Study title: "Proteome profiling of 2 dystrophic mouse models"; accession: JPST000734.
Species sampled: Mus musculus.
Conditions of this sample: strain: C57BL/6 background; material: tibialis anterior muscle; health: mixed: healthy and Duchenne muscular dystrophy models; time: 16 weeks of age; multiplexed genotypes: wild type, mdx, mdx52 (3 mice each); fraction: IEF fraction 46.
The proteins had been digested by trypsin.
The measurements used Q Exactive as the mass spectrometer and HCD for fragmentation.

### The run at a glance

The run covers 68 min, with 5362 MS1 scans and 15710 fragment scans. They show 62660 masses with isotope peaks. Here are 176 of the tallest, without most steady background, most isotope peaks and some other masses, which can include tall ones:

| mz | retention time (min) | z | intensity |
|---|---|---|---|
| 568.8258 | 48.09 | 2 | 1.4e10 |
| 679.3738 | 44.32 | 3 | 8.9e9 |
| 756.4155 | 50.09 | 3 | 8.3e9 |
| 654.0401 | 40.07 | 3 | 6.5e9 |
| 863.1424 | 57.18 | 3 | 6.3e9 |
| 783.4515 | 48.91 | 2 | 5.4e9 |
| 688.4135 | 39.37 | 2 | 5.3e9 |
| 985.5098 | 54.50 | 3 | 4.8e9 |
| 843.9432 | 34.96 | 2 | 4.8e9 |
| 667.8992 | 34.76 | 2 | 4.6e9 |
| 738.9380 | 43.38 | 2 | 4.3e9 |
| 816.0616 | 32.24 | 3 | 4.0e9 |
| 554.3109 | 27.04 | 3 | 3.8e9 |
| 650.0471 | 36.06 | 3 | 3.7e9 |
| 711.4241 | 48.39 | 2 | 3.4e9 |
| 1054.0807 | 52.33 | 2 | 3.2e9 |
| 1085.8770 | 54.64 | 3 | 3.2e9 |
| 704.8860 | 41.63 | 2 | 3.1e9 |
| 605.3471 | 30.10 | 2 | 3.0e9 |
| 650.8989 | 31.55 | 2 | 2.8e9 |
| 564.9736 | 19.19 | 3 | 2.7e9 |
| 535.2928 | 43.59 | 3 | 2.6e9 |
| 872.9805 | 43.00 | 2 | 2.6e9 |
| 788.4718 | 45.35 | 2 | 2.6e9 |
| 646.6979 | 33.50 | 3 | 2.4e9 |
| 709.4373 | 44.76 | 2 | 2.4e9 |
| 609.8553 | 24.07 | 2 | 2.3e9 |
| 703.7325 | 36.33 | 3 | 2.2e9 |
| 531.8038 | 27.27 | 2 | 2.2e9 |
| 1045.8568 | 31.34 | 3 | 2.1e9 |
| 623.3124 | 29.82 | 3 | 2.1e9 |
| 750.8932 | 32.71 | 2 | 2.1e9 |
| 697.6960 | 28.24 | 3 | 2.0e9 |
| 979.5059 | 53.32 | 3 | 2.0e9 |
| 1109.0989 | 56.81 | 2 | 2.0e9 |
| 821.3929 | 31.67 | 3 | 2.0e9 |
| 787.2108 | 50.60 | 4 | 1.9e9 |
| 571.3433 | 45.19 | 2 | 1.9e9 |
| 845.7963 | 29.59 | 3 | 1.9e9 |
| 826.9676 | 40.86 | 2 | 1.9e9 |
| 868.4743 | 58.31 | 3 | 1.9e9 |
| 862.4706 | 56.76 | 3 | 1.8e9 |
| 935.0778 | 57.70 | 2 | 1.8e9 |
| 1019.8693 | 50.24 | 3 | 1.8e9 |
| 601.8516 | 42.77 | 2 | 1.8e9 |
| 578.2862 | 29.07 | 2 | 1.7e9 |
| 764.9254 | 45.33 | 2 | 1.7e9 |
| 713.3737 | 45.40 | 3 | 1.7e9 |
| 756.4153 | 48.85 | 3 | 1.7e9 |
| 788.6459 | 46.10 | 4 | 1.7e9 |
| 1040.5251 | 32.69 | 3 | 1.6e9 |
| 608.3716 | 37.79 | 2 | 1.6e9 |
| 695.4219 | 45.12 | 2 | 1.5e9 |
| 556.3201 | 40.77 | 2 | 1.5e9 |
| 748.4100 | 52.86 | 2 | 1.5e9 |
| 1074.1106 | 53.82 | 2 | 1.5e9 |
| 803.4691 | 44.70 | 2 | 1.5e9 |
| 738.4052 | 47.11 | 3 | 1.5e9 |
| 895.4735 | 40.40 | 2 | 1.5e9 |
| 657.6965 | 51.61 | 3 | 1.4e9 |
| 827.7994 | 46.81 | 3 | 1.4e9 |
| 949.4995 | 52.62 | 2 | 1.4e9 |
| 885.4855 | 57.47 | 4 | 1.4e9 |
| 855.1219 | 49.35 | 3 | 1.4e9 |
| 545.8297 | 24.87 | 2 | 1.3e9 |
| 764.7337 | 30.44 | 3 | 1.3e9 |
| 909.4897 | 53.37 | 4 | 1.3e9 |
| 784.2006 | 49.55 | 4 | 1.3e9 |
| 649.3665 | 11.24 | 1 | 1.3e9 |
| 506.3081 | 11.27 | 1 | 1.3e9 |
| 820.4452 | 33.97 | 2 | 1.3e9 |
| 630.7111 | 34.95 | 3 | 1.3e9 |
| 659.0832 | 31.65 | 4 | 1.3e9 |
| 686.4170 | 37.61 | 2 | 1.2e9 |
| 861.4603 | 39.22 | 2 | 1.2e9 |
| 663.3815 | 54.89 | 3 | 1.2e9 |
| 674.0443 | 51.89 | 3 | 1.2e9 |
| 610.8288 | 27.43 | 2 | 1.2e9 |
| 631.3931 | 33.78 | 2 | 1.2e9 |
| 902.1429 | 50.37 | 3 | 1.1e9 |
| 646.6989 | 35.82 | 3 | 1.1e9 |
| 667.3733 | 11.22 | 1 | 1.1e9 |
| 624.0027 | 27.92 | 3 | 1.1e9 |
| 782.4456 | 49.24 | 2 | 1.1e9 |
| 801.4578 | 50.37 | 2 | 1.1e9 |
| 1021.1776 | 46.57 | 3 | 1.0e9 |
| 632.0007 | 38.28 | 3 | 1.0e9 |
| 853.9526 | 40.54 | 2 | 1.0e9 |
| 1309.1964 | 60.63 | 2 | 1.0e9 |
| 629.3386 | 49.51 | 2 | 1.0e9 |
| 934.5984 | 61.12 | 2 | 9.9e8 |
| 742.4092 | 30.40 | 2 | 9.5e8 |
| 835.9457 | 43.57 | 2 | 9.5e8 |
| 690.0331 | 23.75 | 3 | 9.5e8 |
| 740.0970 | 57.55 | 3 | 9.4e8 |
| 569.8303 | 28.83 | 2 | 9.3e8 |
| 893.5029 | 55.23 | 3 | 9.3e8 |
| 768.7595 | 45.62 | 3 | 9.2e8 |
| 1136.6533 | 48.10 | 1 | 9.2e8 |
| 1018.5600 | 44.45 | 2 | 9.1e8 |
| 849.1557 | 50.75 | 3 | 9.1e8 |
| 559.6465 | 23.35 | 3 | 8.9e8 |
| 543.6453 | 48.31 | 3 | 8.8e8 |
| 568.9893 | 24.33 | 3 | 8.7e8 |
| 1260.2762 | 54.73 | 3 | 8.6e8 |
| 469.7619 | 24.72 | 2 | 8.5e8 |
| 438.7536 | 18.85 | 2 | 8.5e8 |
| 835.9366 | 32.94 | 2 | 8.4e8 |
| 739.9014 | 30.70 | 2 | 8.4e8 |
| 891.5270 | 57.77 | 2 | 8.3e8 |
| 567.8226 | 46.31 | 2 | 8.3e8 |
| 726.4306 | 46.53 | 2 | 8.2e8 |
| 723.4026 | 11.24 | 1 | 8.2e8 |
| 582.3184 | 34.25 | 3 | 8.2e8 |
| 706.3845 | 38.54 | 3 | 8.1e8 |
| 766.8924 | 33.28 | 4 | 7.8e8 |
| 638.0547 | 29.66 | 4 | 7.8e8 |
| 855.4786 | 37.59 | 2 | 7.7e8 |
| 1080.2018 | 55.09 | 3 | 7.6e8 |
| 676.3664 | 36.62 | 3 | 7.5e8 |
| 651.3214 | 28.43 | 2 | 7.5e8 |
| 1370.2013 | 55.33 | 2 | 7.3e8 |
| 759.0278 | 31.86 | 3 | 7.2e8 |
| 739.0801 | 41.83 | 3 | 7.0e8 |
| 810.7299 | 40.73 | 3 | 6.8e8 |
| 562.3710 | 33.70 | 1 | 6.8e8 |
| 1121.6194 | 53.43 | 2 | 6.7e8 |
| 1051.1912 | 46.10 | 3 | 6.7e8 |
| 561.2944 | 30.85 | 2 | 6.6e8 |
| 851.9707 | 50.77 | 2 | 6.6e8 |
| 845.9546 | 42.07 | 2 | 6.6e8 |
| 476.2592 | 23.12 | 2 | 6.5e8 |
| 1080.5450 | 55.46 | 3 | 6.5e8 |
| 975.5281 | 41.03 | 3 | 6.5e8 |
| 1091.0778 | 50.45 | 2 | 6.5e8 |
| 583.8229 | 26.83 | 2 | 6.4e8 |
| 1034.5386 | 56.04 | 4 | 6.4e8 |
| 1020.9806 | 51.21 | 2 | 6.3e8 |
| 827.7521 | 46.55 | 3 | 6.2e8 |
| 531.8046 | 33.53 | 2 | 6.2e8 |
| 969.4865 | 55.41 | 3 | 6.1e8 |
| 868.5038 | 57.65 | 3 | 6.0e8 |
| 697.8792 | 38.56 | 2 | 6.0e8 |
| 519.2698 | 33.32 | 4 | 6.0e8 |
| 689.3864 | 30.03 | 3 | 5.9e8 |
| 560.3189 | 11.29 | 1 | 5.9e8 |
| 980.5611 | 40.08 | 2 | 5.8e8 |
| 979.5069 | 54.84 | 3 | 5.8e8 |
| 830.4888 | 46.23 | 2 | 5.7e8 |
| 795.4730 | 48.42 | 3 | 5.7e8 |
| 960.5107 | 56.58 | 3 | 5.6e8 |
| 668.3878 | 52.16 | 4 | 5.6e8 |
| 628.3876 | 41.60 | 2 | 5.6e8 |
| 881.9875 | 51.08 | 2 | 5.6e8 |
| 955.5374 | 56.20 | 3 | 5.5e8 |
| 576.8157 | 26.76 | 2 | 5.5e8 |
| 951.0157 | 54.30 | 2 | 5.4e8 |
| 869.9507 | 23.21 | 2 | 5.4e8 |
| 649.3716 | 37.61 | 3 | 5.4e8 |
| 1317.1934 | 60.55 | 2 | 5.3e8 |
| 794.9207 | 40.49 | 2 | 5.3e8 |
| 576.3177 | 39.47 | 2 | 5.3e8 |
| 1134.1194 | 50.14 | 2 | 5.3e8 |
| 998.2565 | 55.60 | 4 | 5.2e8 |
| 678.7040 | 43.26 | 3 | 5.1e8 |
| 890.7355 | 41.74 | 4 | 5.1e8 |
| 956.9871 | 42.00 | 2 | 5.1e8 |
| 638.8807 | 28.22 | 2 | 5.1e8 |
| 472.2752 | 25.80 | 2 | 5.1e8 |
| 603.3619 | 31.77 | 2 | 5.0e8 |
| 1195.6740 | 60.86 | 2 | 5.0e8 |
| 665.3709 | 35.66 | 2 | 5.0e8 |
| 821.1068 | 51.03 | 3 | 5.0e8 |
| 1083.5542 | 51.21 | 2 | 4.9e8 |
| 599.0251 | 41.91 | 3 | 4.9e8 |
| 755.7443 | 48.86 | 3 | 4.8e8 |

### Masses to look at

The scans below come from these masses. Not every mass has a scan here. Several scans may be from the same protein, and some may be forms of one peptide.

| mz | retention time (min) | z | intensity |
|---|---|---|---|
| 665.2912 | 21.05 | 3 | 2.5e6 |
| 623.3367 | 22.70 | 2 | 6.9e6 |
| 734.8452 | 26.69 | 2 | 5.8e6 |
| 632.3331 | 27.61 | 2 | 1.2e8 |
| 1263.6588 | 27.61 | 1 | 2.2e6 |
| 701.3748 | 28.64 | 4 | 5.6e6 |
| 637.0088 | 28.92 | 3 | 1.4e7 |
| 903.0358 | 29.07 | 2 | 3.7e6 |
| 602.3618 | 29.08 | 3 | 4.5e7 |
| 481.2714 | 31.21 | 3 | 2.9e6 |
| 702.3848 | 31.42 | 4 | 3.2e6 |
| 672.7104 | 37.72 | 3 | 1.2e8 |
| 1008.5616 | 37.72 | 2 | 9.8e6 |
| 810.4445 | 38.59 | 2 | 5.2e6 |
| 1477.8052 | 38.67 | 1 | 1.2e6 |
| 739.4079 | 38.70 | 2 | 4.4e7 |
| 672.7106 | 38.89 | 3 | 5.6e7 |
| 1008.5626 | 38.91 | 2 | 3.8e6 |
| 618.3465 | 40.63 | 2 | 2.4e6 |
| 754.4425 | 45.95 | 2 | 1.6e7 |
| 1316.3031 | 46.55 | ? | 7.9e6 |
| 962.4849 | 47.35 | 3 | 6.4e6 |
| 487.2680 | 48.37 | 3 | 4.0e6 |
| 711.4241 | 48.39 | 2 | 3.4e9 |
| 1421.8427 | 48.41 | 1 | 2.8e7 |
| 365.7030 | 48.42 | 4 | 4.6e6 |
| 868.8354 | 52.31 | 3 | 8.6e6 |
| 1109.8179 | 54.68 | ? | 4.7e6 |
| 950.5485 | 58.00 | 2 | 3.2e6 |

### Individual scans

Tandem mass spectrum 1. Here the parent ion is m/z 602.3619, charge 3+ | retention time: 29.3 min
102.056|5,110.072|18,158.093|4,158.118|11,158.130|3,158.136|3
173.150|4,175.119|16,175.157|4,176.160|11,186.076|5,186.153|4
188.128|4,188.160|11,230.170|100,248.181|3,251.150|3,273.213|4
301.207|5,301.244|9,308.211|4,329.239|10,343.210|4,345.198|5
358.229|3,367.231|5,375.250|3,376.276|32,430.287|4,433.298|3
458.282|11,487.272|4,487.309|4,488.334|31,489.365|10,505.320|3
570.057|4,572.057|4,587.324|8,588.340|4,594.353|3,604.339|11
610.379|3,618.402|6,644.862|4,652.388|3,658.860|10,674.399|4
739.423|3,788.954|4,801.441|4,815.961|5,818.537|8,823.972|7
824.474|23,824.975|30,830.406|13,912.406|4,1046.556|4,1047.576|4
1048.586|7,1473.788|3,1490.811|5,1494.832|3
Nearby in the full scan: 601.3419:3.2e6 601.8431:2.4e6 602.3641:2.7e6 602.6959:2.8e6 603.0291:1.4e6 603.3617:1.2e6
Peak assignments: 230.170 = whole tag | 376.276 = y1 | 488.334 = y4(2+) | 830.406 = b5 | 458.282 = b2 | 329.239 = b1 | 489.365 = y2 | 658.860 = b7(2+) | 301.244 = a1 | 587.324 = b3 | 618.402 = y3 | 102.056 = E immonium | 674.399 = y7(2+) | 430.287 = a2
Best candidate: [TMT6plex]-VEEQDK[TMT6plex]EIK[TMT6plex] (0.99)
Protein: Collagen alpha-1(XIV) chain (Col14a1, Q80X19)

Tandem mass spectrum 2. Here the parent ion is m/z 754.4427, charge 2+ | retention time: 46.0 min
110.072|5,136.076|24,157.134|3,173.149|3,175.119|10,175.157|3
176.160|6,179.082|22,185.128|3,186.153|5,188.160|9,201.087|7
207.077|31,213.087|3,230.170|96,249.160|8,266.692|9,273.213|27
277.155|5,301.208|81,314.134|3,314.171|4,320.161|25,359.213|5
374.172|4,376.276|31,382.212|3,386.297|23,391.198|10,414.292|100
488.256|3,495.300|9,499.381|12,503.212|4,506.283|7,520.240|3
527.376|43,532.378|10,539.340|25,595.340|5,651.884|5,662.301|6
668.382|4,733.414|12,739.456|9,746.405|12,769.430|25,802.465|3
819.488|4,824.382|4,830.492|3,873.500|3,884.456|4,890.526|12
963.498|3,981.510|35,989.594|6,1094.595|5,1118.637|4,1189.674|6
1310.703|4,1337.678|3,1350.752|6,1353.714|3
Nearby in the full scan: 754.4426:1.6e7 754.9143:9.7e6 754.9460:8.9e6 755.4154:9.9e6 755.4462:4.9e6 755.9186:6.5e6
Peak assignments: 414.292 = b2 | 230.170 = whole tag | 301.208 = b1 | 527.376 = b3 | 981.510 = y6 | 376.276 = y1 | 273.213 = a1 | 769.430 = y4 | 539.340 = y2 | 136.076 = Y immonium | 386.297 = a2 | 499.381 = a3 | 739.456 = b5 | 1189.674 = y8-18 | 595.340 = y8-18(2+) | 1094.595 = y7 | 668.382 = y3 | 884.456 = y5 | 314.134 = int PDT | 213.087 = int PD | 963.498 = y6-18
Best candidate: [TMT6plex]-ALLPDTEYK[TMT6plex] (0.99)
Protein: Collagen alpha-1(XIV) chain (Col14a1, Q80X19)

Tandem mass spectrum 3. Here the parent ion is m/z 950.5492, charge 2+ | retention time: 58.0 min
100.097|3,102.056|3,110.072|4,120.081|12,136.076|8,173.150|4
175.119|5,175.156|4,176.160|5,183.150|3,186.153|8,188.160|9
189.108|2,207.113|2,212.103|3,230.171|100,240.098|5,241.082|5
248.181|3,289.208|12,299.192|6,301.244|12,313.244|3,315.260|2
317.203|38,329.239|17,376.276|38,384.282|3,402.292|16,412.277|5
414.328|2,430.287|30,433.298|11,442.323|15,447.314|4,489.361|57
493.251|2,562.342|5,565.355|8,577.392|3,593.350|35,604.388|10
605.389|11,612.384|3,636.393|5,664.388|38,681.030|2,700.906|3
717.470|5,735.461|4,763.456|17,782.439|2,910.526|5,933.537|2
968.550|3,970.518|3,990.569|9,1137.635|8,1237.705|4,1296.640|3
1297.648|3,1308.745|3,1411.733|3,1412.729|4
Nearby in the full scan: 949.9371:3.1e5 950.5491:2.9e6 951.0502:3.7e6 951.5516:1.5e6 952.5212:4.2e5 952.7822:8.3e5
Peak assignments: 230.171 = whole tag | 489.361 = y2 | 376.276 = y1 | 317.203 = b1 | 664.388 = b4 | 593.350 = b3 | 430.287 = b2 | 763.456 = b5 | 402.292 = a2 | 120.081 = F immonium | 289.208 = a1 | 604.388 = y3 | 990.569 = y7 | 136.076 = Y immonium | 565.355 = a3 | 1137.635 = y8 | 636.393 = a4 | 717.470 = y4 | 910.526 = b6 | 412.277 = b2-18 | 735.461 = a5 | 1412.729 = b11 M+1 | 102.056 = E immonium | 1411.733 = b11
Best candidate: [TMT6plex]-SIYAVFGSEIDLK[TMT6plex] (0.99)
Protein: Platelet glycoprotein 4 (Cd36, Q08857)

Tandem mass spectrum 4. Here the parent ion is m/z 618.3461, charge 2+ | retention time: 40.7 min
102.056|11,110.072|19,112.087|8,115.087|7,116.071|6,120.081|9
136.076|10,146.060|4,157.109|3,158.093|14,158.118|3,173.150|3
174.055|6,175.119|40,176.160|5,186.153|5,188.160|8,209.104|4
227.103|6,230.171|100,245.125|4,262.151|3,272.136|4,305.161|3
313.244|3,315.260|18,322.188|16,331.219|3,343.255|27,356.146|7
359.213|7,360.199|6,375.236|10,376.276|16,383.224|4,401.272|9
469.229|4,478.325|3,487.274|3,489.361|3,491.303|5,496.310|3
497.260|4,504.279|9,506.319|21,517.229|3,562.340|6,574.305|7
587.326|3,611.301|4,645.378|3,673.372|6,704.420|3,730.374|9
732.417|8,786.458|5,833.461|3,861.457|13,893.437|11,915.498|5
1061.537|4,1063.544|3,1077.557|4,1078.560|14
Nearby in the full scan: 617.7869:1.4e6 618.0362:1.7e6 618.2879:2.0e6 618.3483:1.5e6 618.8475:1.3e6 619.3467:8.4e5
Peak assignments: 230.171 = whole tag | 175.119 = y1 | 343.255 = b1 | 506.319 = b2 | 315.260 = a1 | 158.093 = y1-17 | 861.457 = b5 | 893.437 = y7 | 102.056 = E immonium | 375.236 = y3 | 136.076 = Y immonium | 504.279 = y4 | 730.374 = y6 | 732.417 = b4 | 112.087 = R-17 immonium | 356.146 = int PEE | 245.125 = y2-17 | 469.229 = int PEEL | 478.325 = a2 | 262.151 = y2 | 157.109 = y1-18 | 704.420 = a4 | 833.461 = a5
Best candidate: [TMT6plex]-IYPEELSR (0.99)
Protein: Podocan (Podn, Q7TQ62)

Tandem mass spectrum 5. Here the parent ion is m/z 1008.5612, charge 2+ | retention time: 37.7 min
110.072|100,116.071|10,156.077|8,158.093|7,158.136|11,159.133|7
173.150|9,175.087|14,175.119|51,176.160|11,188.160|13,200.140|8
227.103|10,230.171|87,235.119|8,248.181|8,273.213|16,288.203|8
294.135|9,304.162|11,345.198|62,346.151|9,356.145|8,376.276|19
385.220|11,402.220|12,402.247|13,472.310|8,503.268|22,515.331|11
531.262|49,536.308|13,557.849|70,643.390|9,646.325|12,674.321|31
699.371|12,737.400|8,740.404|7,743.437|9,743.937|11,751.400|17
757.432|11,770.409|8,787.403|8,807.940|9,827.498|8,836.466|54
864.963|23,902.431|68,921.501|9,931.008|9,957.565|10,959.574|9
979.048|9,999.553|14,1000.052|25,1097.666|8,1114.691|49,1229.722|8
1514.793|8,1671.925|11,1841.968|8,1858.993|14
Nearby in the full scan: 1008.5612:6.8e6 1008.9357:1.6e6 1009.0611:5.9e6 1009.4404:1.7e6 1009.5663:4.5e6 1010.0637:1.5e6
Peak assignments: 230.171 = whole tag | 557.849 = y7(2+) | 902.431 = b6 | 345.198 = b1 | 836.466 = y12(2+) | 175.119 = y1 | 531.262 = b3 | 1114.691 = y7 | 674.321 = b4 | 1000.052 = precursor-17(2+) | 864.963 = b11(2+) | 503.268 = a3 | 751.400 = b9(2+) | 999.553 = precursor-18(2+) | 402.247 = y3 | 646.325 = a4 | 402.220 = b2 | 1671.925 = y12 | 757.432 = y6 | 385.220 = y3-17 | 515.331 = y4 | 743.937 = y10(2+) M+1 | 921.501 = b12(2+) | 807.940 = b10(2+) | 643.390 = y5 | 743.437 = y10(2+) | 1229.722 = y8 | 288.203 = y2 | 787.403 = b5 | 1097.666 = y7-17 | 472.310 = int K[TMT6plex]N | 740.404 = y6-17 | 158.093 = y1-17
Best candidate: [TMT6plex]-DGEE[Methyl]IDK[TMT6plex]NQINIR (0.90)
Protein: Myosin-binding protein C, slow-type (Mybpc1, A0A571BEN1)

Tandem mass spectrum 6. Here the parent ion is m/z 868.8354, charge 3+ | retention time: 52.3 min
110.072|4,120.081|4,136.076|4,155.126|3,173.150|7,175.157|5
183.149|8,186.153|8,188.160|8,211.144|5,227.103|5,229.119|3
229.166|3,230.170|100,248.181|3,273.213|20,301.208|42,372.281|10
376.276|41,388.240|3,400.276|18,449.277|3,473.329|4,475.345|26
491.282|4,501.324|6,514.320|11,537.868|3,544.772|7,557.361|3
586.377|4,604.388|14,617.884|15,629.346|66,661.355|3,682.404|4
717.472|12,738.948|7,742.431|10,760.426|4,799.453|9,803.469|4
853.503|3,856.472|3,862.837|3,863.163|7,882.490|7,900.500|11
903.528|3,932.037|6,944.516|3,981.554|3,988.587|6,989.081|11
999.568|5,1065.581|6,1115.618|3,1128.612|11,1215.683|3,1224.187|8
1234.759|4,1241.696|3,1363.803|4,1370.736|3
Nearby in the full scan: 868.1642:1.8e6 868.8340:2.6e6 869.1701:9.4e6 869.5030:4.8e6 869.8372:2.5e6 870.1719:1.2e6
Peak assignments: 230.170 = whole tag | 629.346 = b4 | 301.208 = b1 | 376.276 = y1 | 475.345 = y2 | 273.213 = a1 | 400.276 = b2 | 617.884 = y6(2+) | 604.388 = y3 | 717.472 = y4 | 514.320 = b3 | 1128.612 = b9 | 900.500 = b7 | 989.081 = y13(2+) M+1 | 742.431 = b5 | 372.281 = a2 | 799.453 = b6 | 863.163 = precursor-17(3+) | 882.490 = b7-18 | 738.948 = y8(2+) | 1065.581 = b15(2+) | 988.587 = y13(2+) | 932.037 = y12(2+) | 999.568 = b8 | 586.377 = y3-18 | 682.404 = y7(2+) | 1363.803 = y7 | 803.469 = y9(2+) | 760.426 = int IEC[Carbamidomethyl]K[TMT6plex] | 1234.759 = y6 | 944.516 = b13(2+) | 229.119 = int DL | 537.868 = y5(2+) | 981.554 = b8-18 | 1241.696 = b10 | 903.528 = y11(2+) | 1370.736 = b11 | 862.837 = precursor-18(3+)
Best candidate: [TMT6plex]-AVNDLGTVEIEC[Carbamidomethyl]K[TMT6plex]LEVK[TMT6plex] (0.99)
Protein: Myosin-binding protein C, slow-type (Mybpc1, A0A571BEN1)

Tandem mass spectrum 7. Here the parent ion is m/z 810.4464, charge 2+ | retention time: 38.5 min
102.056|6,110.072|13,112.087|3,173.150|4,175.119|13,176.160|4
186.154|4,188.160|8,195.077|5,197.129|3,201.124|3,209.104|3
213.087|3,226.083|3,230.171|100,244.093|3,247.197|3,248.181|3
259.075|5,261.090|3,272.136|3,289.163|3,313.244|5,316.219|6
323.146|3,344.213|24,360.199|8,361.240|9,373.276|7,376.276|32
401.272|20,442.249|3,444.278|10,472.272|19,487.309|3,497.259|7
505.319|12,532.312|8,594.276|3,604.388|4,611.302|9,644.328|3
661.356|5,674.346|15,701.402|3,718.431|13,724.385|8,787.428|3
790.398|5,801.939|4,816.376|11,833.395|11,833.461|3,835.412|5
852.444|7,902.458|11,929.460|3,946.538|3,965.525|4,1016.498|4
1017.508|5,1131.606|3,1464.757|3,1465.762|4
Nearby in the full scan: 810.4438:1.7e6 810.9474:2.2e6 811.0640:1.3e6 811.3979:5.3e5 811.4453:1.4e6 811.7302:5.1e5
Peak assignments: 230.171 = whole tag | 376.276 = y1 | 344.213 = b1 | 472.272 = b2 | 674.346 = b3 | 718.431 = y4 | 505.319 = y2 | 902.458 = b5 | 444.278 = a2 | 102.056 = E immonium | 316.219 = a1 | 1017.508 = b6 M+1 | 1016.498 = b6 | 801.939 = precursor-17(2+) | 604.388 = y3 | 487.309 = y2-18 | 787.428 = b4 | 833.461 = y5 | 701.402 = y4-17 | 946.538 = y6
Best candidate: [TMT6plex]-NQW[Oxidation]IDNVEK[TMT6plex] (0.90)
Protein: Vinculin (Vcl, Q64727)

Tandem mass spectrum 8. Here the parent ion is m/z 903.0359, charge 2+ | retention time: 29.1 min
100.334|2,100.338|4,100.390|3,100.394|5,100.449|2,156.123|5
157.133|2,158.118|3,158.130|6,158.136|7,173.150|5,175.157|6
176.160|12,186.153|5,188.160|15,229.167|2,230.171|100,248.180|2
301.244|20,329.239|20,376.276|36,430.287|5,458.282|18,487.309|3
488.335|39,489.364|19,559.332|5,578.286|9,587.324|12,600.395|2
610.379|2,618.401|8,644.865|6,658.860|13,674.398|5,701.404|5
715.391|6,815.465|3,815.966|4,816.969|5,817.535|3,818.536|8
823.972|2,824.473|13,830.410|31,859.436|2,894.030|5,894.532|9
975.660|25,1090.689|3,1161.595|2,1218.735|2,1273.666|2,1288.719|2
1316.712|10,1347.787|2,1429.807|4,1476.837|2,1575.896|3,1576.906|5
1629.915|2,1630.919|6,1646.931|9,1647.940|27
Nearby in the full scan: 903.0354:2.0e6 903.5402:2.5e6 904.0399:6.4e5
Same neutral mass as scan 1, in a different charge state and at about the same time. The peaks in common include that scan's b3, b5, b7(2+), y1, y2, y3, y4(2+) and y7(2+).
Peak assignments: 230.171 = whole tag | 488.335 = y4(2+) | 376.276 = y1 | 830.410 = b5 | 975.660 = y4 | 329.239 = b1 | 301.244 = a1 | 489.364 = y2 | 458.282 = b2 | 658.860 = b7(2+) | 587.324 = b3 | 1316.712 = b7 | 894.532 = precursor-17(2+) | 618.401 = y3 | 715.391 = b4 | 674.398 = y7(2+) | 430.287 = a2 | 559.332 = a3 | 894.030 = precursor-18(2+) | 1429.807 = b8 | 487.309 = int K[TMT6plex]E | 1090.689 = y5 | 1476.837 = y8 | 1347.787 = y7 | 600.395 = y3-18 | 1288.719 = a7 | 1218.735 = y6
Best candidate: [TMT6plex]-VEEQDK[TMT6plex]EIK[TMT6plex] (0.99)
Protein: Collagen alpha-1(XIV) chain (Col14a1, Q80X19)

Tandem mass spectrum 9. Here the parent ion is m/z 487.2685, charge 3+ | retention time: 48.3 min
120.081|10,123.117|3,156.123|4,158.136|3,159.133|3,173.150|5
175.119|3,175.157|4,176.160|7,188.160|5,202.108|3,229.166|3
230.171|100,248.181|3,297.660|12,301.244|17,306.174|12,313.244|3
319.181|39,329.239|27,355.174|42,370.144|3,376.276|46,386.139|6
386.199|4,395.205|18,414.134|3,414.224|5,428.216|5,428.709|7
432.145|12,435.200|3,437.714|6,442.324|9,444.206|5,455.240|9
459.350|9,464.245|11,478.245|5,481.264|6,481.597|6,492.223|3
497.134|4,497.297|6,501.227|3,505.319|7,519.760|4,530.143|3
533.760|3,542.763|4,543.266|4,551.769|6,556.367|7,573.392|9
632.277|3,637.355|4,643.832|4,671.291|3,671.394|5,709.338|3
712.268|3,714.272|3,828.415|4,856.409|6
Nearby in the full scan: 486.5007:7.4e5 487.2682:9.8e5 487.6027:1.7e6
Peak assignments: 230.171 = whole tag | 376.276 = y1 | 329.239 = b1 | 301.244 = a1 | 120.081 = F immonium | 442.324 = b2 | 556.367 = b3 | 505.319 = y2 | 481.597 = precursor-17(3+) | 856.409 = b5 | 481.264 = precursor-18(3+) | 444.206 = y5-17(2+) | 828.415 = a5 | 501.227 = y6-17(2+) | 709.338 = b4
Best candidate: [TMT6plex]-VINDFVEK[TMT6plex] with a calcium ion in place of two protons (+37.947 Da) (unlocalised) (0.90)
Protein: Alpha-1-antitrypsin 1-1 (Serpina1a, P07758) (or a close relative)

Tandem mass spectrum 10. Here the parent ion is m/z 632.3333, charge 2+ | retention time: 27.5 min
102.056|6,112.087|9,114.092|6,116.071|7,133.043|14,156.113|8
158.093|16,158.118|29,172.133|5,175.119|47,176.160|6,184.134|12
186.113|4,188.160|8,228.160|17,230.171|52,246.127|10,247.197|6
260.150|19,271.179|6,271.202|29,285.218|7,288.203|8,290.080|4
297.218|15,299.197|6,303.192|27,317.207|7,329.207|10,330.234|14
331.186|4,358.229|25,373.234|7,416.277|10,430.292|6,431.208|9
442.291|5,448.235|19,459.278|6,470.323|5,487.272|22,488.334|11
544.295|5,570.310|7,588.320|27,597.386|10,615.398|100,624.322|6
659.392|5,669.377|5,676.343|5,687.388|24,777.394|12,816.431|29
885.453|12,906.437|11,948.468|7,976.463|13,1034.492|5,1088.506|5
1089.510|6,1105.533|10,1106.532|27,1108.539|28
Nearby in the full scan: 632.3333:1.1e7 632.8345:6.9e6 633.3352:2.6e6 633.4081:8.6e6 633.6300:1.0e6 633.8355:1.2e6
Peak assignments: 230.171 = whole tag | 175.119 = y1 | 816.431 = b5 | 588.320 = b3 | 358.229 = b1 | 687.388 = b4 | 487.272 = b2 | 448.235 = y3 | 158.093 = y1-17 | 133.043 = C(cam) immonium | 330.234 = a1 | 976.463 = b6 | 777.394 = y6 | 906.437 = y7 | 431.208 = y3-17 | 112.087 = R-17 immonium | 288.203 = y2 | 570.310 = b3-18 | 948.468 = a6 | 459.278 = a2 | 271.179 = y2-17 | 102.056 = E immonium | 659.392 = a4 | 669.377 = b4-18 | 676.343 = y5
Best candidate: [TMT6plex]-QETVEC[Carbamidomethyl]LR (0.99)
Protein: Calcium/calmodulin-dependent protein kinase type II subunit gamma (Camk2g, Q923T9)

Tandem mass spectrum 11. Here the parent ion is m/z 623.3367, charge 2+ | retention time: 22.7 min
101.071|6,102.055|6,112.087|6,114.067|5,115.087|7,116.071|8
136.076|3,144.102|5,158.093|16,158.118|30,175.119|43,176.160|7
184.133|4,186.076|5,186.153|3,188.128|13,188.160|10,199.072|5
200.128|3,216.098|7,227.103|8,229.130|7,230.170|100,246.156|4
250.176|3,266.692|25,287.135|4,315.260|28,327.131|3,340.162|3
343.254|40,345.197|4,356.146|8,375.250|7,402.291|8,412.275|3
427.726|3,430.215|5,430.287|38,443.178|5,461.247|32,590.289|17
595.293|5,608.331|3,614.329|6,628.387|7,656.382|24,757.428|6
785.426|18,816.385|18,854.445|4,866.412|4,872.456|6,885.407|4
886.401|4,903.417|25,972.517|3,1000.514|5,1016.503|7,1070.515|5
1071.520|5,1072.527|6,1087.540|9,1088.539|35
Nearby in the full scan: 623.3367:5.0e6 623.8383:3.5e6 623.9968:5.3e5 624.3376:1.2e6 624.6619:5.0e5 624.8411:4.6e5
Peak assignments: 230.170 = whole tag | 175.119 = y1 | 343.254 = b1 | 430.287 = b2 | 461.247 = y4 | 315.260 = a1 | 903.417 = y8 | 656.382 = b4 | 785.426 = b5 | 816.385 = y7 | 590.289 = y5 | 158.093 = y1-17 | 356.146 = int PEE | 402.291 = a2 | 227.103 = int PE | 229.130 = y2-17 | 628.387 = a4 | 216.098 = int SQ | 112.087 = R-17 immonium | 101.071 = Q immonium | 757.428 = a5 | 102.055 = E immonium | 872.456 = b6 | 614.329 = precursor-18(2+) | 1000.514 = b7 | 443.178 = int SPEE | 246.156 = y2 | 287.135 = y5-17(2+) | 885.407 = y8-18 | 854.445 = b6-18 | 412.275 = b2-18 | 972.517 = a7
Best candidate: [TMT6plex]-LSPEESQAR (0.99)
Protein: Reticulocalbin-3 (Rcn3, Q8BH97)

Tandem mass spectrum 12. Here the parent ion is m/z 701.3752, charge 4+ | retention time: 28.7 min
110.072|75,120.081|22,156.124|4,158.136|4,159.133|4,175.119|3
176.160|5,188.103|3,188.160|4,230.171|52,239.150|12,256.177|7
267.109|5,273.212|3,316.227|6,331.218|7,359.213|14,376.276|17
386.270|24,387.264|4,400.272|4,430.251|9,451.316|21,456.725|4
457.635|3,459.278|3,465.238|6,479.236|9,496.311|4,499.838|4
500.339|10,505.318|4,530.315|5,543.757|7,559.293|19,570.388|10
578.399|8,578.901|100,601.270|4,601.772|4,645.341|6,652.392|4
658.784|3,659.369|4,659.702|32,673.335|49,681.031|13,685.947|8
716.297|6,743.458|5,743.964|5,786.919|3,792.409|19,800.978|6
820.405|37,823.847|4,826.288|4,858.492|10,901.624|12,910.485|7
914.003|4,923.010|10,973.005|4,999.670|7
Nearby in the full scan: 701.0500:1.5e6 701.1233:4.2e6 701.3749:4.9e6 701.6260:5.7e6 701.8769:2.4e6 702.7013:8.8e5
Peak assignments: 578.901 = y6(2+) | 110.072 = H immonium | 230.171 = whole tag | 673.335 = b4 | 820.405 = b5 | 386.270 = y6(3+) | 120.081 = F immonium | 451.316 = y4(2+) | 559.293 = b3 | 792.409 = a5 | 376.276 = y1 | 359.213 = b1 | 901.624 = y4 | 923.010 = y12(2+) | 858.492 = y11(2+) | 570.388 = y6-17(2+) | 479.236 = b6(2+) | 430.251 = b2 | 685.947 = y8(2+) | 543.757 = b7(2+) | 331.218 = a1 | 256.177 = int VR | 800.978 = y10(2+) | 645.341 = a4 | 716.297 = b10(2+) | 267.109 = int HE | 743.964 = y9(2+) M+1 | 743.458 = y9(2+) | 601.772 = b8(2+) M+1 | 601.270 = b8(2+) | 914.003 = y12-18(2+) | 658.784 = b9(2+) | 457.635 = y8(3+)
Best candidate: [TMT6plex]-EAENFHEDDDVDVRPAK[TMT6plex]K[TMT6plex] with an M+1 precursor (0.99)
Protein: Nexilin (Nexn, Q7TPW1)

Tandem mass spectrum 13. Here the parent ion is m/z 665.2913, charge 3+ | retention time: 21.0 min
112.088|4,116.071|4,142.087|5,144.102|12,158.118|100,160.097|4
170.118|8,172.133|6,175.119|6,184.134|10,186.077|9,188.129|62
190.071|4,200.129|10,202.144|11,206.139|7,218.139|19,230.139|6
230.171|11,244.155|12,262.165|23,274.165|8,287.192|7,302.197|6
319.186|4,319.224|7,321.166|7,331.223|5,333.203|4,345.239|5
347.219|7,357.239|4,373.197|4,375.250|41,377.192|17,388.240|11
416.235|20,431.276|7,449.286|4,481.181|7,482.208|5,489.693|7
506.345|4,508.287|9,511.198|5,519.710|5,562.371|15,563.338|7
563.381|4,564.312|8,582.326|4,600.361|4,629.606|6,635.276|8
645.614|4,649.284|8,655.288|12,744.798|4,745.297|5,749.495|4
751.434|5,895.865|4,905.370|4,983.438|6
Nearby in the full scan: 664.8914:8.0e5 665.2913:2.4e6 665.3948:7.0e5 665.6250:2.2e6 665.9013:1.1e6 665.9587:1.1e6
Peak assignments: none made
Best candidate: not identified

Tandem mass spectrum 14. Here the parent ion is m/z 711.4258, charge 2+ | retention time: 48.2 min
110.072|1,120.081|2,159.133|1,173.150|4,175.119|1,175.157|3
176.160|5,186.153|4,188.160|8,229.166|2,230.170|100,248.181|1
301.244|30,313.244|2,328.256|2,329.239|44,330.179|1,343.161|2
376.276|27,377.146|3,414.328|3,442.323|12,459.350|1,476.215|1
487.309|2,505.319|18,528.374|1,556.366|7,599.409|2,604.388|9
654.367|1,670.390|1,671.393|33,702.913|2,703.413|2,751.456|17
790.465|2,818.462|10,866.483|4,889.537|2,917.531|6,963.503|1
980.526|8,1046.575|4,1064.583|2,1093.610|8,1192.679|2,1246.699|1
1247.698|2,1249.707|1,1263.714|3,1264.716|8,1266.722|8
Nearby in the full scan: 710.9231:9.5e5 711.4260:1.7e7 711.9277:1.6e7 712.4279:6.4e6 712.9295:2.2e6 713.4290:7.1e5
Compared with scan 9, this peptide measures about 37.95 Da lighter. Shared peaks include scan 9's b1, b2, b3, y1 and y2. Shifted by that mass: that scan's b4 to 671.393, b5 to 818.462.
Peak assignments: 230.170 = whole tag | 329.239 = b1 | 671.393 = b4 | 301.244 = a1 | 376.276 = y1 | 505.319 = y2 | 751.456 = y4 | 442.323 = b2 | 818.462 = b5 | 604.388 = y3 | 980.526 = y6 | 1093.610 = y7 | 556.366 = b3 | 917.531 = b6 | 866.483 = y5 | 1046.575 = b7 | 377.146 = int NDF | 414.328 = a2 | 343.161 = int IND | 790.465 = a5 | 120.081 = F immonium | 487.309 = y2-18 | 703.413 = precursor-17(2+) M+1 | 702.913 = precursor-17(2+) | 889.537 = a6 | 963.503 = y6-17 | 528.374 = a3 | 654.367 = b4-17 | 476.215 = int NDFV
Best candidate: [TMT6plex]-VINDFVEK[TMT6plex] (0.99)
Protein: Alpha-1-antitrypsin 1-1 (Serpina1a, P07758) (or a close relative)

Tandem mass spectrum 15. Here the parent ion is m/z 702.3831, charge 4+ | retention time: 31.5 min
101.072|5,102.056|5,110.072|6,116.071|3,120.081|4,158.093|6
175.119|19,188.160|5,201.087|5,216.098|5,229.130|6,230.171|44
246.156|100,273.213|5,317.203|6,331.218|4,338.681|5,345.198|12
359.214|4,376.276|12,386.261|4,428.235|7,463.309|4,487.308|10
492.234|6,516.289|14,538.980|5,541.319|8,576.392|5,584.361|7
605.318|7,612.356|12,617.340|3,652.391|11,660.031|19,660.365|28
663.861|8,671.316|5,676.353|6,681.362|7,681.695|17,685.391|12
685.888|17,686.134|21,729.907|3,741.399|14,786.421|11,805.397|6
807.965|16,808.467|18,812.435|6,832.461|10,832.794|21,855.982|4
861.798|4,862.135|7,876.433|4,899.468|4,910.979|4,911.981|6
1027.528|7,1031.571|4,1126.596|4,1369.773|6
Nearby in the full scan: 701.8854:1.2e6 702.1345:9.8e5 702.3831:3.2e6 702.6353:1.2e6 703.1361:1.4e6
Peak assignments: 246.156 = y2 | 230.171 = whole tag | 686.134 = precursor-64(4+) M+1 | 175.119 = y1 | 808.467 = y10(2+) M+1 | 685.888 = precursor-64(4+) | 807.965 = y10(2+) | 741.399 = b5-64 | 516.289 = y7(2+) | 345.198 = b1 | 612.356 = b4-64 | 786.421 = int PSK[TMT6plex]ED | 541.319 = b3-64 | 605.318 = b3 | 584.361 = int PK[TMT6plex]E | 428.235 = b2-64 | 1027.528 = b8-64 | 158.093 = y1-17 | 812.435 = b6-64 | 317.203 = a1 | 805.397 = b5 | 229.130 = y2-17 | 492.234 = b2 | 676.353 = b4 | 102.056 = E immonium | 101.072 = Q immonium | 538.980 = y10(3+) | 1126.596 = b9-64 | 899.468 = b7-64 | 1031.571 = y7 | 876.433 = b6
Best candidate: [TMT6plex]-DM[Oxidation]IAEASQVPK[TMT6plex]EPSK[TMT6plex]EDAR with an M+2 precursor (0.95)
Protein: Large ribosomal subunit protein mL62 (Mrpl58, Q8R035)

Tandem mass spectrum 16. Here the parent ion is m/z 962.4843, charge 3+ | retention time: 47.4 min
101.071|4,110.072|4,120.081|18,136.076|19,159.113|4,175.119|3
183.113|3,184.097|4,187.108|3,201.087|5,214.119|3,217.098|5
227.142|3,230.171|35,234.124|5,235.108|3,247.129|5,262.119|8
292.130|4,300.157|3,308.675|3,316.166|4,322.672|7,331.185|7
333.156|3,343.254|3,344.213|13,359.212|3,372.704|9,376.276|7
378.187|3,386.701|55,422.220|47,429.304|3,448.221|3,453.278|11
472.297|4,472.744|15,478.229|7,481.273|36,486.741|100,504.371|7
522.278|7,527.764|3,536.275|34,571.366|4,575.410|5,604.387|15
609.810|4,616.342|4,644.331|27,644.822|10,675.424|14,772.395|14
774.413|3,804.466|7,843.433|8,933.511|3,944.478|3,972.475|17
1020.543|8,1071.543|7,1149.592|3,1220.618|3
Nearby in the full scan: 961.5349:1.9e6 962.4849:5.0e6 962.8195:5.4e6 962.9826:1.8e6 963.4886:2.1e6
Peak assignments: 486.741 = b6(2+) | 386.701 = b4(2+) | 422.220 = b5(2+) | 481.273 = b2 | 230.171 = whole tag | 536.275 = b7(2+) | 644.331 = b3 | 136.076 = Y immonium | 120.081 = F immonium | 972.475 = b6 | 604.387 = y2 | 675.424 = y3 | 772.395 = b4 | 344.213 = b1 | 453.278 = a2 | 843.433 = b5 | 262.119 = int NF | 1020.543 = y6 | 1071.543 = b7 | 804.466 = y4 | 376.276 = y1 | 478.229 = b6-17(2+) | 322.672 = b3(2+) | 201.087 = int AE | 234.124 = int NF-28 | 217.098 = int FS-18 | 616.342 = a3 | 159.113 = int SV-28 | 609.810 = b8(2+) | 101.071 = Q immonium | 110.072 = H immonium | 292.130 = int YQ | 448.221 = int FSVN | 333.156 = int NFA | 235.108 = int FS | 214.119 = int VN | 527.764 = b7-17(2+) | 378.187 = b4-17(2+) | 187.108 = int SV | 300.157 = int AK[Succinyl] | 1149.592 = y7 | 933.511 = y5 | 1220.618 = y8 | 944.478 = a6
Best candidate: [TMT6plex]-NHYQAEVFSVNFAESEEAK[Succinyl]K[TMT6plex] (0.90)
Protein: Alpha-1-antitrypsin 1-1 (Serpina1a, P07758) (or a close relative)

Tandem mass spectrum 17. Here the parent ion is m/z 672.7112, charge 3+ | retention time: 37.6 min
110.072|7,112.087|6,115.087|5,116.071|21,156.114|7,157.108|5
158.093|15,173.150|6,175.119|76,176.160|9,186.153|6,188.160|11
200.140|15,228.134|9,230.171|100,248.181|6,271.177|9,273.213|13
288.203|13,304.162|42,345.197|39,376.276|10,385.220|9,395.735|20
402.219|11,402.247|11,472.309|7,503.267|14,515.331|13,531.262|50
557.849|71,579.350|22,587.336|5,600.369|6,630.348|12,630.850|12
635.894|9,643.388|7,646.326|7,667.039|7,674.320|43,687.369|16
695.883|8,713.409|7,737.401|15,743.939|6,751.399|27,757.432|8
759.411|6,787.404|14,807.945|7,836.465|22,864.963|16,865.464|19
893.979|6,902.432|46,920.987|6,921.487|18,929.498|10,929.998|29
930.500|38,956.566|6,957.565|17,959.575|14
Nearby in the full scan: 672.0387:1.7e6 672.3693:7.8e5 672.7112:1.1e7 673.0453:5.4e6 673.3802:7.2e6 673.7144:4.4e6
The same neutral mass as scan 5, at another charge and at about the same time. Recurring here: scan 5's y1, y2, y3, y4, y5, y6, y7(2+) and y12(2+).
Peak assignments: 230.171 = whole tag | 175.119 = y1 | 557.849 = y7(2+) | 531.262 = b3 | 902.432 = b6 | 674.320 = b4 | 345.197 = b1 | 751.399 = b9(2+) | 836.465 = y12(2+) | 865.464 = b11(2+) M+1 | 687.369 = b8(2+) | 864.963 = b11(2+) | 158.093 = y1-17 | 200.140 = int IN-28 | 503.267 = a3 | 787.404 = b5 | 288.203 = y2 | 515.331 = y4 | 630.850 = b7(2+) M+1 | 630.348 = b7(2+) | 402.219 = b2 | 402.247 = y3 | 228.134 = int IN | 385.220 = y3-17 | 271.177 = y2-17 | 757.432 = y6 | 807.945 = b10(2+) | 667.039 = precursor-17(3+) | 646.326 = a4 | 472.309 = int K[TMT6plex]N | 643.388 = y5 | 759.411 = a5 | 112.087 = R-17 immonium | 600.369 = int K[TMT6plex]NQ | 157.108 = y1-18 | 587.336 = int DK[TMT6plex]N
Best candidate: [TMT6plex]-DGEE[Methyl]IDK[TMT6plex]NQINIR (0.90)
Protein: Myosin-binding protein C, slow-type (Mybpc1, A0A571BEN1)

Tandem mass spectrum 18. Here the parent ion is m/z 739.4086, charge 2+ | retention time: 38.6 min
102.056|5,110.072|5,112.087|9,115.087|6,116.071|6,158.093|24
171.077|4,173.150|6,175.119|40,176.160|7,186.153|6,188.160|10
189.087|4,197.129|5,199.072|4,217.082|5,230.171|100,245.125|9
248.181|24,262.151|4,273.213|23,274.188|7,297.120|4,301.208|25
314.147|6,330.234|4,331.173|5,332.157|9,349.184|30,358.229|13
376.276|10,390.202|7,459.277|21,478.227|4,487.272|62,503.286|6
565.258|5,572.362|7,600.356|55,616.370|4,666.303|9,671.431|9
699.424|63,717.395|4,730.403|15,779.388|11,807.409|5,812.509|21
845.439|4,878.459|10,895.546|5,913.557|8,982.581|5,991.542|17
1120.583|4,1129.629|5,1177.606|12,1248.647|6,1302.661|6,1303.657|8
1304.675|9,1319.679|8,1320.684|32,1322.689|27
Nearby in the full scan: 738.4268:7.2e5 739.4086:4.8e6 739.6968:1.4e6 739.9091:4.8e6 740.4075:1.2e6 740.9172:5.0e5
Peak assignments: 230.171 = whole tag | 699.424 = b5 | 487.272 = b3 | 600.356 = b4 | 175.119 = y1 | 349.184 = y3 | 301.208 = b1 | 158.093 = y1-17 | 273.213 = a1 | 812.509 = b6 | 459.277 = a3 | 991.542 = y9 | 730.403 = precursor-18(2+) | 358.229 = b2 | 1177.606 = y11 | 779.388 = y7 | 878.459 = y8 | 112.087 = R-17 immonium | 332.157 = y3-17 | 671.431 = a5 | 245.125 = y2-17 | 666.303 = y6 | 913.557 = b7 | 572.362 = a4 | 390.202 = y7(2+) | 1129.629 = b9 | 102.056 = E immonium | 331.173 = y3-18 | 982.581 = b8-18 | 565.258 = y5 | 217.082 = int SE | 895.546 = b7-18 | 330.234 = a2 | 262.151 = y2 | 199.072 = int SE-18 | 1120.583 = y10 | 171.077 = int TS-18 | 478.227 = y4 | 189.087 = int TS
Best candidate: [TMT6plex]-AGELVLTSESSR (0.99)
Protein: Large ribosomal subunit protein mL62 (Mrpl58, Q8R035)

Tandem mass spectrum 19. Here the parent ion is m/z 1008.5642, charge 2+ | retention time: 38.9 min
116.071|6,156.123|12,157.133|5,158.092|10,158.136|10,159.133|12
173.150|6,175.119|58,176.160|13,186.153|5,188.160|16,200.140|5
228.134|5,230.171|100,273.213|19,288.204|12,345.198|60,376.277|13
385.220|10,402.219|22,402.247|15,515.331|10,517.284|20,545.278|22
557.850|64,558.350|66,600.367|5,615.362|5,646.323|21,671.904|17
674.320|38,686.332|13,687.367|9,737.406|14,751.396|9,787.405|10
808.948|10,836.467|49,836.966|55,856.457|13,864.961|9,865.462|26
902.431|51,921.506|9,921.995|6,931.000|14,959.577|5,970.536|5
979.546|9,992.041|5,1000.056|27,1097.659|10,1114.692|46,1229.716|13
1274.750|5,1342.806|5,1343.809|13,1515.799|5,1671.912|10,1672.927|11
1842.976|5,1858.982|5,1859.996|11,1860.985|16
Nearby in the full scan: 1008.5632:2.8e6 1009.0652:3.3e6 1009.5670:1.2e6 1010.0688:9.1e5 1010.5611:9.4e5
Same neutral mass as scan 17, in a different charge state. A modification may sit on another residue here, which would move the fragments between the two sites. The peaks in common include scan 17's b9(2+), b11(2+), y1, y2, y3, y4, y7(2+) and y12(2+).
Peak assignments: 230.171 = whole tag | 558.350 = y7(2+) M+1 | 557.850 = y7(2+) | 345.198 = b1 | 175.119 = y1 | 836.966 = y12(2+) M+1 | 902.431 = b6 | 836.467 = y12(2+) | 1114.692 = y7 | 674.320 = b4 | 1000.056 = precursor-17(2+) | 402.219 = b2 | 545.278 = b3 | 646.323 = a4 | 517.284 = a3 | 671.904 = y9(2+) | 402.247 = y3 | 856.457 = b11-17(2+) | 1229.716 = y8 | 288.204 = y2 | 1672.927 = y12 M+1 | 385.220 = y3-17 | 787.405 = b5 | 158.092 = y1-17 | 515.331 = y4 | 1097.659 = y7-17 | 1671.912 = y12 | 864.961 = b11(2+) | 921.506 = b12(2+) | 751.396 = b9(2+) | 687.367 = b8(2+) | 600.367 = int K[TMT6plex]NQ | 615.362 = y8(2+) | 200.140 = int IN-28 | 228.134 = int IN | 1342.806 = y9
Best candidate: [TMT6plex]-DGE[Methyl]EIDK[TMT6plex]NQINIR (0.90)
Protein: Myosin-binding protein C, slow-type (Mybpc1, A0A571BEN1)

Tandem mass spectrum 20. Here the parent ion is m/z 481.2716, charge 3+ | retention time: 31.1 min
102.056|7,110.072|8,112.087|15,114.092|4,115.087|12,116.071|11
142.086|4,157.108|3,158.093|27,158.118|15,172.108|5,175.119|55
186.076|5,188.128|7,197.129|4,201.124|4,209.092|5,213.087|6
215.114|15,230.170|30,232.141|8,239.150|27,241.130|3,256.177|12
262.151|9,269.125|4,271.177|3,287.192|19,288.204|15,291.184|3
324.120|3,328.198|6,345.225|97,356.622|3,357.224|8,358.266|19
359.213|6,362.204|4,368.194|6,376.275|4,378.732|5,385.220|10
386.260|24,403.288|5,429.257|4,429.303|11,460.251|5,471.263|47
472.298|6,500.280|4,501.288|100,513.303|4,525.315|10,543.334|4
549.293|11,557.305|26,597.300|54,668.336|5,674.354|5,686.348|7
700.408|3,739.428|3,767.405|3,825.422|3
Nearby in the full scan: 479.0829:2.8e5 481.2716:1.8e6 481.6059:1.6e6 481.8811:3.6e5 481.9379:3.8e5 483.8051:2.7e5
Peak assignments: 501.288 = b3 | 345.225 = y3 | 175.119 = y1 | 471.263 = y8(2+) | 230.170 = whole tag | 158.093 = y1-17 | 557.305 = y5 | 386.260 = b2 | 358.266 = a2 | 287.192 = b1 | 215.114 = y2-17 | 112.087 = R-17 immonium | 256.177 = int VR | 549.293 = b8(2+) | 385.220 = int VRE | 232.141 = y2 | 686.348 = y6 | 102.056 = E immonium | 213.087 = int PD | 328.198 = y3-17 | 378.732 = b5(2+) | 460.251 = y4 | 668.336 = y6-18 | 739.428 = b5-17 | 157.108 = y1-18 | 825.422 = y7-17
Best candidate: [TMT6plex]-GVDVREPDIGR (0.99)
Protein: C-type mannose receptor 2 (Mrc2, Q64449)

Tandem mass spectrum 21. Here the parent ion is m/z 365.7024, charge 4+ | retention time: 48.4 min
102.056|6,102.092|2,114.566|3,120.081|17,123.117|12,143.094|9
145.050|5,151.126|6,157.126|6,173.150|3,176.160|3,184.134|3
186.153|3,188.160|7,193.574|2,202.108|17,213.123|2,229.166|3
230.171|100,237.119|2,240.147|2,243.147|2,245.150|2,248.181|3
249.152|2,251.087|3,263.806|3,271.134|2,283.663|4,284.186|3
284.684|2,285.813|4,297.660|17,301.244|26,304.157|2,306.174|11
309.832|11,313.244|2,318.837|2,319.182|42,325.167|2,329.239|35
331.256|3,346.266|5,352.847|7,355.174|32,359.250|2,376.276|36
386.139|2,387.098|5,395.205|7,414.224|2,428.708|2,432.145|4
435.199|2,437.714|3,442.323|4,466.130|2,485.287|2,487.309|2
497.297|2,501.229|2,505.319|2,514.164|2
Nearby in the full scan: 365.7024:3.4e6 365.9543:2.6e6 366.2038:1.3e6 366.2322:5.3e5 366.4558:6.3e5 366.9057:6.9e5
The same neutral mass as scan 9, at another charge and at about the same time. Recurring here: that scan's b1, b2, y1 and y2.
Peak assignments: 230.171 = whole tag | 376.276 = y1 | 329.239 = b1 | 301.244 = a1 | 120.081 = F immonium | 102.056 = E immonium | 442.323 = b2 | 359.250 = y1-17 | 514.164 = int ND[Cation:Ca]FV | 487.309 = y2-18 | 501.229 = y6-17(2+) | 505.319 = y2
Best candidate: [TMT6plex]-VINDFVEK[TMT6plex] + a calcium ion in place of two protons (+37.947 Da) (site open) (0.90)
Protein: Alpha-1-antitrypsin 1-1 (Serpina1a, P07758) (or a close relative)

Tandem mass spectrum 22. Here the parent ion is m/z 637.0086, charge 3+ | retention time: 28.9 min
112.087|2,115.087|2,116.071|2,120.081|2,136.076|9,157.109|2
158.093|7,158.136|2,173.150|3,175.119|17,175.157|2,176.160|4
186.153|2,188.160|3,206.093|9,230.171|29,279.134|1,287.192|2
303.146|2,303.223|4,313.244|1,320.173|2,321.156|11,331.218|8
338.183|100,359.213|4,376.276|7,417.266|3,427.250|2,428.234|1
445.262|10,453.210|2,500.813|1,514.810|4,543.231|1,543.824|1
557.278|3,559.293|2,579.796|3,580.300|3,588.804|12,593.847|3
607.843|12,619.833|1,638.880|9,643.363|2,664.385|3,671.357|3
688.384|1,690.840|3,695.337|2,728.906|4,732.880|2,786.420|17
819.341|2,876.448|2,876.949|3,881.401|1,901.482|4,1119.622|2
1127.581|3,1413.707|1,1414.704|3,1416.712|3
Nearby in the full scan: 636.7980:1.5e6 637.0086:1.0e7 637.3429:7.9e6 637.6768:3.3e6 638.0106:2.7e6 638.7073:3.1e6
Peak assignments: 338.183 = y2 | 230.171 = whole tag | 786.420 = b10(2+) | 175.119 = y1 | 607.843 = b7(2+) | 321.156 = y2-17 | 445.262 = b2 | 136.076 = Y immonium | 331.218 = b1 | 158.093 = y1-17 | 303.223 = a1 | 728.906 = b9(2+) | 514.810 = b5(2+) | 417.266 = a2 | 671.357 = b4 | 664.385 = b8(2+) | 112.087 = R-17 immonium | 453.210 = y3 | 157.109 = y1-18 | 695.337 = y5 | 643.363 = a4 | 427.250 = b2-18 | 320.173 = y2-18 | 732.880 = y10(2+) | 619.833 = y8(2+) | 881.401 = y7 | 428.234 = b2-17
Best candidate: [TMT6plex]-TNPEK[TMT6plex]GEIEDYR (0.99)
Protein: Polyribonucleotide nucleotidyltransferase 1, mitochondrial (Pnpt1, Q8K1R3)

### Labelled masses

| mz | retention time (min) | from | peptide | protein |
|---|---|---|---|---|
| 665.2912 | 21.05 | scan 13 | unknown | - |
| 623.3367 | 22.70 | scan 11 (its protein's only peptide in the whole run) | [TMT6plex]-LSPEESQAR | Rcn3 (rests on one peptide) |
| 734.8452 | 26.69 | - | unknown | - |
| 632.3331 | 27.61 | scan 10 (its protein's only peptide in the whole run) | [TMT6plex]-QETVEC[Carbamidomethyl]LR | Camk2g (rests on one peptide) |
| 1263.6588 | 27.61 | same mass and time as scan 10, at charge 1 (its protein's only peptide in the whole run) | [TMT6plex]-QETVEC[Carbamidomethyl]LR | Camk2g (rests on one peptide) |
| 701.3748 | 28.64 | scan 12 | [TMT6plex]-EAENFHEDDDVDVRPAK[TMT6plex]K[TMT6plex] with an M+1 precursor | Nexn |
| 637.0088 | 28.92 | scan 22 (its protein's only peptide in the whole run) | [TMT6plex]-TNPEK[TMT6plex]GEIEDYR | Pnpt1 (rests on one peptide) |
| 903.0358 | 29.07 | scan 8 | [TMT6plex]-VEEQDK[TMT6plex]EIK[TMT6plex] | Col14a1 |
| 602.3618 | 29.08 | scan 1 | [TMT6plex]-VEEQDK[TMT6plex]EIK[TMT6plex] | Col14a1 |
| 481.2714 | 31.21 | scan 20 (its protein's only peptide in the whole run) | [TMT6plex]-GVDVREPDIGR | Mrc2 (rests on one peptide) |
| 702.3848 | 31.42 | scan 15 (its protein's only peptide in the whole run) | [TMT6plex]-DM[Oxidation]IAEASQVPK[TMT6plex]EPSK[TMT6plex]EDAR with an M+2 precursor | Mrpl58 (rests on one peptide) |
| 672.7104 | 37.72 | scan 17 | [TMT6plex]-DGEE[Methyl]IDK[TMT6plex]NQINIR | Mybpc1 |
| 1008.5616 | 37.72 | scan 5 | [TMT6plex]-DGEE[Methyl]IDK[TMT6plex]NQINIR | Mybpc1 |
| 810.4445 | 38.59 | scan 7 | [TMT6plex]-NQW[Oxidation]IDNVEK[TMT6plex] | Vcl |
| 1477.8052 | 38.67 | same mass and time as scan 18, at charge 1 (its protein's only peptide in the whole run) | [TMT6plex]-AGELVLTSESSR | Mrpl58 (rests on one peptide) |
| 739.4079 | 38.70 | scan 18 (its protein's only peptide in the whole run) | [TMT6plex]-AGELVLTSESSR | Mrpl58 (rests on one peptide) |
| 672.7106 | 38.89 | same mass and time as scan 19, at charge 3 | [TMT6plex]-DGE[Methyl]EIDK[TMT6plex]NQINIR | Mybpc1 |
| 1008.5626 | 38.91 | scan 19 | [TMT6plex]-DGE[Methyl]EIDK[TMT6plex]NQINIR | Mybpc1 |
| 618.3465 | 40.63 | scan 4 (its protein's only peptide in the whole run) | [TMT6plex]-IYPEELSR | Podn (rests on one peptide) |
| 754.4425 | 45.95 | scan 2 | [TMT6plex]-ALLPDTEYK[TMT6plex] | Col14a1 |
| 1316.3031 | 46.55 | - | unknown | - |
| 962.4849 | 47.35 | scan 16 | [TMT6plex]-NHYQAEVFSVNFAESEEAK[Succinyl]K[TMT6plex] | Serpina1a (or a close relative) |
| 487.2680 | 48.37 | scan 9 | [TMT6plex]-VINDFVEK[TMT6plex] and a calcium ion in place of two protons (+37.947 Da), position not fixed by the fragments | Serpina1a (or a close relative) |
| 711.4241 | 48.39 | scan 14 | [TMT6plex]-VINDFVEK[TMT6plex] | Serpina1a (or a close relative) |
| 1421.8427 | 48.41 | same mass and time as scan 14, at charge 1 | [TMT6plex]-VINDFVEK[TMT6plex] | Serpina1a (or a close relative) |
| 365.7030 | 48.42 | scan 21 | [TMT6plex]-VINDFVEK[TMT6plex], carrying a calcium ion in place of two protons (+37.947 Da) at an undetermined site | Serpina1a (or a close relative) |
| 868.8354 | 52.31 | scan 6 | [TMT6plex]-AVNDLGTVEIEC[Carbamidomethyl]K[TMT6plex]LEVK[TMT6plex] | Mybpc1 |
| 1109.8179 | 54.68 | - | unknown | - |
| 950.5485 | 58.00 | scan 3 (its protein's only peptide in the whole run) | [TMT6plex]-SIYAVFGSEIDLK[TMT6plex] | Cd36 (rests on one peptide) |

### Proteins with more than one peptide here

- Scans 1, 2 and 8: 2 peptides of Collagen alpha-1(XIV) chain (Col14a1, Q80X19). These scans cover residues 339-347 and 798-806 of its 1797 residues.
- Scans 5, 6, 17 and 19: 2 peptides of Myosin-binding protein C, slow-type (Mybpc1, A0A571BEN1). These scans cover residues 845-857 and 1090-1106 of its 1139 residues.
- Scans 9, 14, 16 and 21: 2 peptides of Alpha-1-antitrypsin 1-1 (Serpina1a, P07758). These scans cover residues 154-181 of its 413 residues. Each could also come from a close relative.
- Scans 15 and 18: 2 peptides of Large ribosomal subunit protein mL62 (Mrpl58, Q8R035). These scans cover residues 130-141 and 156-174 of its 206 residues.